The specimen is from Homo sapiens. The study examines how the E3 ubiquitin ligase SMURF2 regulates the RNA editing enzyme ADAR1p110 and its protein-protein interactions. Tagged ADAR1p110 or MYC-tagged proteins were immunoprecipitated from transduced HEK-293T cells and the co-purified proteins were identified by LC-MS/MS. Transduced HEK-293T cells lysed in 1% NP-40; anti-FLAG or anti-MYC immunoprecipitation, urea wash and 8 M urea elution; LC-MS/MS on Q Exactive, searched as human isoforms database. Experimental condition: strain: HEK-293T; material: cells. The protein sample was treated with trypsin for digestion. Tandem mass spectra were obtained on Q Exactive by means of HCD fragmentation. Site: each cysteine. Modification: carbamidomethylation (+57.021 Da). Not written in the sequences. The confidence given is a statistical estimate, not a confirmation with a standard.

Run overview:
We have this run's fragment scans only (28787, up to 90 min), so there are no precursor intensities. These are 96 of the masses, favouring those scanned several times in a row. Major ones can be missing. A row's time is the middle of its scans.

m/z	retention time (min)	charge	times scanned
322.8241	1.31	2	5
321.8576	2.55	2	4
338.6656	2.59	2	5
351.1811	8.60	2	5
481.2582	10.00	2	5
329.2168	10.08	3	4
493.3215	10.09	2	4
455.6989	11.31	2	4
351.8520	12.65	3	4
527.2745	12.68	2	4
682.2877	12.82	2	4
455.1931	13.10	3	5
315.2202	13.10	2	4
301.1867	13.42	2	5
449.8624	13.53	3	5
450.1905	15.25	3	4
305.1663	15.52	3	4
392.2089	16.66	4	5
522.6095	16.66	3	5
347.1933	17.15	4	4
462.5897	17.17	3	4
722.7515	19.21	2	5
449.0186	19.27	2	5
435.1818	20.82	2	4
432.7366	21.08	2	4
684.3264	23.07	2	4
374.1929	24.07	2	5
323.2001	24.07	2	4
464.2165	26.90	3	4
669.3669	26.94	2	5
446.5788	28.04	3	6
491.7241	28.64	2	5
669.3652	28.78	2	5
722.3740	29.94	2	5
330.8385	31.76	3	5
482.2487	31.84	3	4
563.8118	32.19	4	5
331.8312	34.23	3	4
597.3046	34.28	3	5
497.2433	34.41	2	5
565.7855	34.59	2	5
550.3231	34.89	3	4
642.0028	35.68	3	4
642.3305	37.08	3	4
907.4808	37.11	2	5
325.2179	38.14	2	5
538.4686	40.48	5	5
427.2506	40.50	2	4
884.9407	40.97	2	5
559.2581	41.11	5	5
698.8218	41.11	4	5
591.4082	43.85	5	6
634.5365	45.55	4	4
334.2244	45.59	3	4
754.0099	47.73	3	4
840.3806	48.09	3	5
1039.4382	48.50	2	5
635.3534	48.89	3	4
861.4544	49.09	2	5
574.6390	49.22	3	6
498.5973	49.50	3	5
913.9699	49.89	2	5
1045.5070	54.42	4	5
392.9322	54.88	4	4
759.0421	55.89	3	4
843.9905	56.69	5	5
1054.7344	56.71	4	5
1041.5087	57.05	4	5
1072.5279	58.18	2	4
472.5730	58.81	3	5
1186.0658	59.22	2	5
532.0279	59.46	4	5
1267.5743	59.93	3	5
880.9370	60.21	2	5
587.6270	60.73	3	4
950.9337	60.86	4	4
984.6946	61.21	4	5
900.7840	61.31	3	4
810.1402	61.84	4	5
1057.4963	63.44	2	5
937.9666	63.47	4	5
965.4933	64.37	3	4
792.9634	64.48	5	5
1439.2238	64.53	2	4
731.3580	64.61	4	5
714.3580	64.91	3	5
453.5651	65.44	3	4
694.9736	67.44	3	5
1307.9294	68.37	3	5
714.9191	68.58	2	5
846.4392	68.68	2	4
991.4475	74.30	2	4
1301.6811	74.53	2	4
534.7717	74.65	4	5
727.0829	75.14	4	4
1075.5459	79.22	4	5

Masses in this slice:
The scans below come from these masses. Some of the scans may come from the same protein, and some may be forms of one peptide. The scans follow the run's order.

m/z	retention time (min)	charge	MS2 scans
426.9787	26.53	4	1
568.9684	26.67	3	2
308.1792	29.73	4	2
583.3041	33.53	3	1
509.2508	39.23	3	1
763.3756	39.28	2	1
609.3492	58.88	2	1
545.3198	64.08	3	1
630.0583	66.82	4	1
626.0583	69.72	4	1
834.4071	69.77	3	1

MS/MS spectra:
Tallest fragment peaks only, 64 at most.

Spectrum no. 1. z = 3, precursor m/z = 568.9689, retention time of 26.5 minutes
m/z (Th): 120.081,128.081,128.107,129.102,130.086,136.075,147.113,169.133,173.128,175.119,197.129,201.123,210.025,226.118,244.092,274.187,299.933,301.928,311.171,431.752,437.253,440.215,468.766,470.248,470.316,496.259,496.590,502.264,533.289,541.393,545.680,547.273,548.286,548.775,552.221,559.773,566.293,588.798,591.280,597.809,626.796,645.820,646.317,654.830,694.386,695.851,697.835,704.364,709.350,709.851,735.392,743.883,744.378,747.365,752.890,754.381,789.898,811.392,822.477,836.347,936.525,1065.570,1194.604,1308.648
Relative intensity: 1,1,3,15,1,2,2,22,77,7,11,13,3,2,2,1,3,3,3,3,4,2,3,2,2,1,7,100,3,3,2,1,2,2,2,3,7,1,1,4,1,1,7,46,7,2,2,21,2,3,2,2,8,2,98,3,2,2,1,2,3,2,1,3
Peptide: SIPVNEENKKEYVR 0.99
Protein: E3 ubiquitin-protein ligase SMURF2 (SMURF2, Q9HAU4)
Annotated peaks:
136.075: Y immonium
169.133: internal-PV-CO
173.128: a2
175.119: y1
197.129: internal-PV
201.123: b2
244.092: internal-NE
274.187: y2
311.171: internal-PVN
437.253: y3
440.215: internal-PVNE
468.766: y7^2
502.264: y12^3
533.289: y8^2
548.286: y4-H2O
566.293: y4
588.798: y9-H2O^2
597.809: y9^2
645.820: y10-H2O^2
646.317: y10-NH3^2
654.830: y10^2
694.386: y5
695.851: y11-NH3^2
704.364: y11^2
743.883: y12-H2O^2
744.378: y12-NH3^2
752.890: y12^2
822.477: y6
936.525: y7
1065.570: y8
1194.604: y9
1308.648: y10

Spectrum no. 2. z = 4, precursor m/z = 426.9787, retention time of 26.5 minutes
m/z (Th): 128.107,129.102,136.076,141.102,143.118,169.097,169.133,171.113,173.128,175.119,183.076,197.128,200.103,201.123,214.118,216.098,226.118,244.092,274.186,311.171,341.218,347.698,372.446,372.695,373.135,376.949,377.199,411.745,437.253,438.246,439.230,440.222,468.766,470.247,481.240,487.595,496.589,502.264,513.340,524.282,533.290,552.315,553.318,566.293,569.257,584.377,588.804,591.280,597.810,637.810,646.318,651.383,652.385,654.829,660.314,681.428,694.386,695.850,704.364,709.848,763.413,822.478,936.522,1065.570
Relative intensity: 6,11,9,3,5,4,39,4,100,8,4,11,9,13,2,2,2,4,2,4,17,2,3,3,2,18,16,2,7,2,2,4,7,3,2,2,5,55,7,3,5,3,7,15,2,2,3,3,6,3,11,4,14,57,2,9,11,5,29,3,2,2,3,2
The same neutral mass as scan 1, in a different charge state and at about the same time. The peaks in common include scan 1's y7, y7^2, y8, y8^2, y9^2, y10^2, y11^2 and y12^3.
Peptide: SIPVNEENKKEYVR 0.99
Protein: E3 ubiquitin-protein ligase SMURF2 (SMURF2, Q9HAU4)
Annotated peaks:
136.076: Y immonium
169.133: internal-PV-CO
173.128: a2
175.119: y1
197.128: internal-PV
201.123: b2
214.118: internal-VN
216.098: internal-NE-CO
244.092: internal-NE
274.186: y2
311.171: internal-PVN
347.698: y5^2
373.135: internal-NEE
376.949: y12^4
377.199: y12^4 13C
411.745: y6^2
437.253: y3
468.766: y7^2
502.264: y12^3
524.282: y8-H2O^2
533.290: y8^2
566.293: y4
569.257: internal-PVNEE
588.804: y9-H2O^2
597.810: y9^2
646.318: y10-NH3^2
654.829: y10^2
694.386: y5
695.850: y11-NH3^2
704.364: y11^2
822.478: y6
936.522: y7
1065.570: y8

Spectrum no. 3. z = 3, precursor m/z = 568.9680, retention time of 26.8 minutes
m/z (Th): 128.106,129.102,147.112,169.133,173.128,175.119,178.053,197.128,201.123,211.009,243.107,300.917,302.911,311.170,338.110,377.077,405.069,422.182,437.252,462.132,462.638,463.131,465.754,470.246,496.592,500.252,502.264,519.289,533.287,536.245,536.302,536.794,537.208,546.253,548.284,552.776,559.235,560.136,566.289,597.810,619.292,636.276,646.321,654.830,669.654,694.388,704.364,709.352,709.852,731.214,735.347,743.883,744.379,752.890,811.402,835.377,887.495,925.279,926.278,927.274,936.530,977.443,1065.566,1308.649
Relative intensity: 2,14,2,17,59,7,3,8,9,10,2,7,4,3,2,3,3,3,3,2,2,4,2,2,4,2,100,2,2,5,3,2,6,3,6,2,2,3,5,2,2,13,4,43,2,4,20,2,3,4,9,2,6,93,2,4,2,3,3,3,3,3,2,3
The same precursor as scan 1 and at about the same time. Recurring here: scan 1's y8, y8^2, y9^2, y10, y10^2, y11^2, y12^2 and y12^3.
Peptide: SIPVNEENKKEYVR 0.99
Protein: E3 ubiquitin-protein ligase SMURF2 (SMURF2, Q9HAU4)
Annotated peaks:
169.133: internal-PV-CO
173.128: a2
175.119: y1
197.128: internal-PV
201.123: b2
311.170: internal-PVN
437.252: y3
502.264: y12^3
533.287: y8^2
548.284: y4-H2O
566.289: y4
597.810: y9^2
646.321: y10-NH3^2
654.830: y10^2
694.388: y5
704.364: y11^2
743.883: y12-H2O^2
744.379: y12-NH3^2
752.890: y12^2
936.530: y7
1065.566: y8
1308.649: y10

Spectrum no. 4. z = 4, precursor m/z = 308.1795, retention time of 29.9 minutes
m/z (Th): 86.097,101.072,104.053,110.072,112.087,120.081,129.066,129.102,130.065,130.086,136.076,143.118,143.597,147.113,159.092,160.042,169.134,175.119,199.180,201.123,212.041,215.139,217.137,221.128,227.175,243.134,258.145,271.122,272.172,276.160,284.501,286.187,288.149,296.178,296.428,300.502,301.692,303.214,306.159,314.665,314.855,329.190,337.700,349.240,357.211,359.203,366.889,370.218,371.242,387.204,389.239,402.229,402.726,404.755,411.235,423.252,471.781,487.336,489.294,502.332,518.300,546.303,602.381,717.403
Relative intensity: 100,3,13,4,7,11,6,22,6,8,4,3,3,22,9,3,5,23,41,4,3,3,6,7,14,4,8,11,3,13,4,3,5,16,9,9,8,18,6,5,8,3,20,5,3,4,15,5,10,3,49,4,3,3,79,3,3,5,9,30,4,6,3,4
Peptide: MRPKDLWKR 0.99
Protein: E3 ubiquitin-protein ligase SMURF2 (SMURF2, Q9HAU4)
Annotated peaks:
86.097: L/I immonium
104.053: M immonium
112.087: R-NH3 immonium
143.597: y2-NH3^2
159.092: W immonium
175.119: y1
271.122: b2-NH3
286.187: y2-NH3
288.149: b2
301.692: y4^2
303.214: y2
314.665: b5^2
314.855: y7^3
357.211: a3
359.203: y5^2
366.889: y8^3
423.252: y6^2
471.781: y7^2
489.294: y3
602.381: y4
717.403: y5

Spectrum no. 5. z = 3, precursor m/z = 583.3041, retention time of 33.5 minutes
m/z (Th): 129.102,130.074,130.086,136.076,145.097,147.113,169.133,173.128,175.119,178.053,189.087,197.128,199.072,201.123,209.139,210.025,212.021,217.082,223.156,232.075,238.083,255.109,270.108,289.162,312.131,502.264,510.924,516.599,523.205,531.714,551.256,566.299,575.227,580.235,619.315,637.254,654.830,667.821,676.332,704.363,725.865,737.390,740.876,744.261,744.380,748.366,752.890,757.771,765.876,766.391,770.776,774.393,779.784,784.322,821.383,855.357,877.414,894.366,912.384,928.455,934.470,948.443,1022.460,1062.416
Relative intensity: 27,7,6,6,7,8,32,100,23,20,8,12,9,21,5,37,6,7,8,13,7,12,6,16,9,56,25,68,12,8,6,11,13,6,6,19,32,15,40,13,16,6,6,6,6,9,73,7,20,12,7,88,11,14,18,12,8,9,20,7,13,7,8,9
Against scan 2, the neutral mass is about 43.00 Da heavier. Recurring here: that scan's b2 and y1. Shifted by that mass, divided by the ion's charge: that scan's y5 to 737.390, y9^2 to 619.315, y10^2 to 676.332, y11^2 to 725.865, y12^3 to 516.599.
Peptide: SIPVNEENKK[+43.0058]EYVR 0.80 or SIPVNEENK[+43.0058]KEYVR 0.05
Positional isomers that this scan does not fully resolve.
Protein: E3 ubiquitin-protein ligase SMURF2 (SMURF2, Q9HAU4)
Annotated peaks for the leading candidate:
136.076: Y immonium
173.128: a2
175.119: y1
201.123: b2
516.599: y12^3
619.315: y9^2
667.821: y10-NH3^2
676.332: y10^2
725.865: y11^2
737.390: y5
765.876: y12-NH3^2
774.393: y12^2

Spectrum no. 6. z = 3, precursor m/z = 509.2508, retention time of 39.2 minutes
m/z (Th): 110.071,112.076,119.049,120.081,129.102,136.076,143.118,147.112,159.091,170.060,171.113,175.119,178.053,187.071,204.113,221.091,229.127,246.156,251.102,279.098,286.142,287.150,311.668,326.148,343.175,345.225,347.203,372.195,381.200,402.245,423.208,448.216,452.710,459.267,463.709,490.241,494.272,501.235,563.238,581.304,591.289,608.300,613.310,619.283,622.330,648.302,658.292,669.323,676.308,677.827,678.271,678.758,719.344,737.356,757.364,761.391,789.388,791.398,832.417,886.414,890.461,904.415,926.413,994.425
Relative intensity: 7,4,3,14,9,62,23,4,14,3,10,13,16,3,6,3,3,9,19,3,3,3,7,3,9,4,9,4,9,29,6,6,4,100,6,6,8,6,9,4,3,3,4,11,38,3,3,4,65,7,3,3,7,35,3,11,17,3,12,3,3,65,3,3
Peptide: FRGEEGLDYGGVAR 0.99
Protein: E3 ubiquitin-protein ligase SMURF2 (SMURF2, Q9HAU4) (or a close relative)
Annotated peaks:
120.081: F immonium
136.076: Y immonium
143.118: internal-GL-CO
171.113: internal-GL
175.119: y1
187.071: internal-GE
221.091: internal-YG
229.127: y2-NH3
246.156: y2
251.102: internal-DY-CO
279.098: internal-DY
286.142: internal-GLD
287.150: b2-NH3
311.668: y6^2
343.175: internal-RGE
345.225: y3
402.245: y4
452.710: b8^2
459.267: y5
490.241: b4
591.289: a5
619.283: b5
622.330: y6
658.292: b6-H2O
676.308: b6
719.344: y7-H2O
737.356: y7
761.391: a7
789.388: b7
904.415: b8

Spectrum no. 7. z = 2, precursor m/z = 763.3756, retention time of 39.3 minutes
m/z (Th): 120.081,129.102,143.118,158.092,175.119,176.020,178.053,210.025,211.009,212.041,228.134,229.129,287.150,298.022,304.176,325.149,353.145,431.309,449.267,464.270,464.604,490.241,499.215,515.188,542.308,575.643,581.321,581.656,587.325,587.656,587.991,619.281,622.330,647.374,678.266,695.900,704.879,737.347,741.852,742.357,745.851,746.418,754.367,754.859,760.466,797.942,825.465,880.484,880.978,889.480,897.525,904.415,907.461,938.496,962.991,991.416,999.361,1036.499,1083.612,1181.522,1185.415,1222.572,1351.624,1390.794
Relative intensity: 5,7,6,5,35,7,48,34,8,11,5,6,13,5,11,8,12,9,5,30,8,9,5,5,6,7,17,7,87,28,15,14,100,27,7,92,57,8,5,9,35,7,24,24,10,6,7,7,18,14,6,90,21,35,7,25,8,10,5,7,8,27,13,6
The same neutral mass as scan 6, in a different charge state and at about the same time. The peaks in common include that scan's b4, b5, b8, y1 and y6.
Peptide: FRGEEGLDYGGVAR 0.99
Protein: E3 ubiquitin-protein ligase SMURF2 (SMURF2, Q9HAU4) (or a close relative)
Annotated peaks:
120.081: F immonium
158.092: y1-NH3
175.119: y1
228.134: internal-GVA
229.129: y2-NH3
287.150: b2-NH3
304.176: b2
490.241: b4
619.281: b5
622.330: y6
754.367: parent-H2O^2
754.859: parent-NH3^2
904.415: b8
907.461: y9
1036.499: y10
1181.522: b11
1222.572: y12
1351.624: b13

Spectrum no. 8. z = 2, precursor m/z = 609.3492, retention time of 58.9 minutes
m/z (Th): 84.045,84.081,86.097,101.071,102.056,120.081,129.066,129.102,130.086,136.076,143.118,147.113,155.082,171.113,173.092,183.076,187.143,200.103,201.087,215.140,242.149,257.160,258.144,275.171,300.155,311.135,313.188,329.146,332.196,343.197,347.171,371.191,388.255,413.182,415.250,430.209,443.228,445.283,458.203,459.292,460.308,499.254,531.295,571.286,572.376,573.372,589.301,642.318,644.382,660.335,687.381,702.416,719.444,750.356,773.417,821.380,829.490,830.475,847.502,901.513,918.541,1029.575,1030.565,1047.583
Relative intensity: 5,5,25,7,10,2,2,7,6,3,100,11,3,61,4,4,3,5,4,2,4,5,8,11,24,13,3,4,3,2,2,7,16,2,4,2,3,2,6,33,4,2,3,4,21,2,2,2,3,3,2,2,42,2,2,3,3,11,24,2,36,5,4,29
Peptide: GIEAQFLALQK 0.99
Protein: E3 ubiquitin-protein ligase SMURF2 (SMURF2, Q9HAU4) (or a close relative)
Annotated peaks:
84.045: E-H2O immonium
84.081: K-NH3 immonium
86.097: L/I immonium
101.071: Q immonium
102.056: E immonium
120.081: F immonium
129.102: y1-H2O
130.086: y1-NH3
143.118: a2
147.113: y1
171.113: b2
173.092: internal-EA-CO
183.076: internal-EA-H2O
200.103: internal-AQ
201.087: internal-EA
242.149: internal-LQ
257.160: y2-H2O
258.144: y2-NH3
275.171: y2
300.155: b3
311.135: internal-EAQ-H2O
313.188: internal-ALQ
329.146: internal-EAQ
332.196: internal-FLA
343.197: a4
347.171: internal-AQF
371.191: b4
388.255: y3
445.283: internal-FLAL
459.292: y4
499.254: b5
572.376: y5
702.416: y6-NH3
719.444: y6
830.475: y7-NH3
847.502: y7
901.513: y8-NH3
918.541: y8
1029.575: y9-H2O
1030.565: y9-NH3
1047.583: y9

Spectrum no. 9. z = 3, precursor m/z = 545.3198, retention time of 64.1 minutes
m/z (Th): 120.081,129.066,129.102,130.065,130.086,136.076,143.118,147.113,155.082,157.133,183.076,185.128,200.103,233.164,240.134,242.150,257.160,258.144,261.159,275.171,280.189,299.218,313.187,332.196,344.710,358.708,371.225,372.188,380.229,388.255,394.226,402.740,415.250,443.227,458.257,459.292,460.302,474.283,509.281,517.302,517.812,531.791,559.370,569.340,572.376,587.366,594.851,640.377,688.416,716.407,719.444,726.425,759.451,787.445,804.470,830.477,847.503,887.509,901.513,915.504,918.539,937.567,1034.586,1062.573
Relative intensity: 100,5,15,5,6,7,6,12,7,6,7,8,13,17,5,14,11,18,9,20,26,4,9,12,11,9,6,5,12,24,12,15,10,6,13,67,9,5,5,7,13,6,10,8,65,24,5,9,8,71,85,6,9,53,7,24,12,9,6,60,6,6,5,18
Relative to scan 8, this peptide measures about 416.25 Da heavier. Shared peaks include scan 8's y1, y2, y3, y4, y5, y6, y7 and y8. Shifted by that mass: that scan's b2 to 587.366 (b5 here), b3 to 716.407 (b6 here), b4 to 787.445 (b7 here), b5 to 915.504 (b8 here).
Peptide: FLRGIEAQFLALQK 0.99
Protein: E3 ubiquitin-protein ligase SMURF2 (SMURF2, Q9HAU4)
Annotated peaks:
120.081: F immonium
129.102: y1-H2O
130.086: y1-NH3
147.113: y1
157.133: internal-LA-CO
185.128: internal-LA
200.103: internal-AQ
233.164: a2
242.150: internal-LQ
257.160: y2-H2O
258.144: y2-NH3
261.159: b2
275.171: y2
313.187: internal-ALQ
332.196: internal-FLA
358.708: b6^2
371.225: y3-NH3
388.255: y3
394.226: b7^2
458.257: b8^2
459.292: y4
474.283: b4
531.791: b9^2
559.370: a5
572.376: y5
587.366: b5
688.416: a6
716.407: b6
719.444: y6
759.451: a7
787.445: b7
830.477: y7-NH3
847.503: y7
887.509: a8
901.513: y8-NH3
915.504: b8
918.539: y8
1062.573: b9

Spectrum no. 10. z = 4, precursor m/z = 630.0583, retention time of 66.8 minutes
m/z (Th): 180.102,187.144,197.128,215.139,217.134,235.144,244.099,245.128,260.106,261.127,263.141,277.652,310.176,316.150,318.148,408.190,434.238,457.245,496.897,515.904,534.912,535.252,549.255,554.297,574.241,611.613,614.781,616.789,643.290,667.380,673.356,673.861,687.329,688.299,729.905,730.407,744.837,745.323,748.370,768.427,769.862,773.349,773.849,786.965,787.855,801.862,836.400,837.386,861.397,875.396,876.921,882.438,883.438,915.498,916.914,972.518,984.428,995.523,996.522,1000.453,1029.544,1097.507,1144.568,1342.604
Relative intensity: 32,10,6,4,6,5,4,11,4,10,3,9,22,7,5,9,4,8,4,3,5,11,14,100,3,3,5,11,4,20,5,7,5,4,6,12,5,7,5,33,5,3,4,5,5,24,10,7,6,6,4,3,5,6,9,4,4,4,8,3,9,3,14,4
Peptide: IM[+15.9949]GMAVFHGHYIDGGFTLPFYK 0.98
Protein: E3 ubiquitin-protein ligase SMURF2 (SMURF2, Q9HAU4)
Annotated peaks:
187.144: internal-TL-CO
197.128: b2-CH4SO
215.139: internal-TL
217.134: internal-PF-CO
245.128: internal-PF
260.106: internal-GMA
261.127: b2
277.652: y4^2
310.176: y2
318.148: b3
408.190: internal-PFY
457.245: y3
496.897: b13^3
515.904: b14^3
534.912: b15^3
549.255: b10^2
554.297: y4
667.380: y5
687.329: b12^2
744.837: b13^2
768.427: y6
773.349: b14^2
773.849: b14^2 13C
801.862: b15^2
875.396: b16^2
915.498: y7
916.914: b17-H2O^2
972.518: y8
1029.544: y9
1097.507: b10
1144.568: y10

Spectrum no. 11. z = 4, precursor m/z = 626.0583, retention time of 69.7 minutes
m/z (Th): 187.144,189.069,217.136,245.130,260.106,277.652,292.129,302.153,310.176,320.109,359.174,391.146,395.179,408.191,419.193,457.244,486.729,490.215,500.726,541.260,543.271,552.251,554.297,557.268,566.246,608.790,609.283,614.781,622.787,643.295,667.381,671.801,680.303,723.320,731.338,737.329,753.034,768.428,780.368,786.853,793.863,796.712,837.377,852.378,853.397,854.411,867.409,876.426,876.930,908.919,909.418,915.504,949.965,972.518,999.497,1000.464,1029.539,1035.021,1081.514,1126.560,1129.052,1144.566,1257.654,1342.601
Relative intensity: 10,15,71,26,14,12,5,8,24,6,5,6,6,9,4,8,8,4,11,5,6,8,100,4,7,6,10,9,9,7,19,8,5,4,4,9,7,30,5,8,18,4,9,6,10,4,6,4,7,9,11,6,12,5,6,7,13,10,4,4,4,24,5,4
Relative to scan 10, this peptide measures about 16.00 Da lighter. Recurring here: that scan's y4, y4^2, y5, y6, y7, y8, y9 and y10. Moved by the same mass, divided by the ion's charge: that scan's b2 to 245.130, b3 to 302.153, b10 to 1081.514, b10^2 to 541.260, b15^2 to 793.863.
Peptide: IMGMAVFHGHYIDGGFTLPFYK 0.99
Protein: E3 ubiquitin-protein ligase SMURF2 (SMURF2, Q9HAU4)
Annotated peaks:
189.069: internal-MG
217.136: a2
245.130: b2
260.106: internal-GMA
277.652: y4^2
302.153: b3
310.176: y2
320.109: internal-MGM
359.174: internal-GMAV
391.146: internal-MGMA
408.191: internal-PFY
457.244: y3
541.260: b10^2
554.297: y4
622.787: b11^2
667.381: y5
753.034: y20^3
768.428: y6
793.863: b15^2
796.712: y21^3
876.426: y15^2
876.930: y15^2 13C
908.919: b17-H2O^2
909.418: b17-H2O^2 13C
915.504: y7
949.965: y16^2
972.518: y8
999.497: y17^2
1029.539: y9
1035.021: y18^2
1081.514: b10
1126.560: y10-H2O
1129.052: y20^2
1144.566: y10
1257.654: y11

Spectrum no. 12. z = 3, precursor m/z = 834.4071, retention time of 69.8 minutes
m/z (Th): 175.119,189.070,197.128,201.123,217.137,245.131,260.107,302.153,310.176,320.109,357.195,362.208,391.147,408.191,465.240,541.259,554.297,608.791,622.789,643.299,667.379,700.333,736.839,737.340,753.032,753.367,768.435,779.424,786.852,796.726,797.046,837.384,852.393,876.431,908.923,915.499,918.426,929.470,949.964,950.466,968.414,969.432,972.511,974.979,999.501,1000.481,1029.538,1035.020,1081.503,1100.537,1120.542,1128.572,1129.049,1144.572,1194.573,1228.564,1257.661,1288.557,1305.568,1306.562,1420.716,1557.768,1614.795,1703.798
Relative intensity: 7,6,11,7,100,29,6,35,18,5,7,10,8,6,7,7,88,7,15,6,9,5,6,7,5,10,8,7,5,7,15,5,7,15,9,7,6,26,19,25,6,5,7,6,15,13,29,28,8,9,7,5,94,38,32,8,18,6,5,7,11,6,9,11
Same neutral mass as scan 11, in a different charge state and at about the same time. Recurring here: that scan's y10, y11, y15^2, y16^2, y17^2, y18^2, y20^2 and y20^3.
Peptide: IMGMAVFHGHYIDGGFTLPFYK 0.99
Protein: E3 ubiquitin-protein ligase SMURF2 (SMURF2, Q9HAU4)
Annotated peaks:
189.070: internal-MG
217.137: a2
245.131: b2
260.107: internal-GMA
302.153: b3
310.176: y2
320.109: internal-MGM
362.208: internal-FTL
391.147: internal-MGMA
408.191: internal-PFY
541.259: b10^2
554.297: y4
622.789: b11^2
667.379: y5
736.839: b13^2
737.340: b13^2 13C
753.032: y20^3
753.367: y20^3 13C
768.435: y6
876.431: y15^2
908.923: b17-H2O^2
915.499: y7
949.964: y16^2
950.466: y16^2 13C
972.511: y8
999.501: y17^2
1029.538: y9
1035.020: y18^2
1081.503: b10
1100.537: y19^2
1120.542: y20-NH3^2
1129.049: y20^2
1144.572: y10
1194.573: y21^2
1257.661: y11
1420.716: y12
1557.768: y13
1614.795: y14

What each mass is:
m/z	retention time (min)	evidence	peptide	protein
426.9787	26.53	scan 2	SIPVNEENKKEYVR	SMURF2
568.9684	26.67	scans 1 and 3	SIPVNEENKKEYVR	SMURF2
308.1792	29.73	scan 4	MRPKDLWKR	SMURF2
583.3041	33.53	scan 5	SIPVNEENKK[+43.0058]EYVR (site uncertain)	SMURF2
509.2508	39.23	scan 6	FRGEEGLDYGGVAR	SMURF2 (or a close relative)
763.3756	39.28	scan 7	FRGEEGLDYGGVAR	SMURF2 (or a close relative)
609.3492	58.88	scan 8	GIEAQFLALQK	SMURF2 (or a close relative)
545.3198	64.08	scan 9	FLRGIEAQFLALQK	SMURF2
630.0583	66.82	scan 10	IM[+15.9949]GMAVFHGHYIDGGFTLPFYK	SMURF2
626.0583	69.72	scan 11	IMGMAVFHGHYIDGGFTLPFYK	SMURF2
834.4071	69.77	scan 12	IMGMAVFHGHYIDGGFTLPFYK	SMURF2

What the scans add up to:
- Scans 1, 2, 3, 4, 5, 6, 7, 8, 9, 10, 11 and 12: 6 peptides of E3 ubiquitin-protein ligase SMURF2 (SMURF2, Q9HAU4). These scans cover residues 413-421, 426-439, 489-510, 570-583 and 590-603 of its 748 residues. 2 of the peptides could also come from a close relative.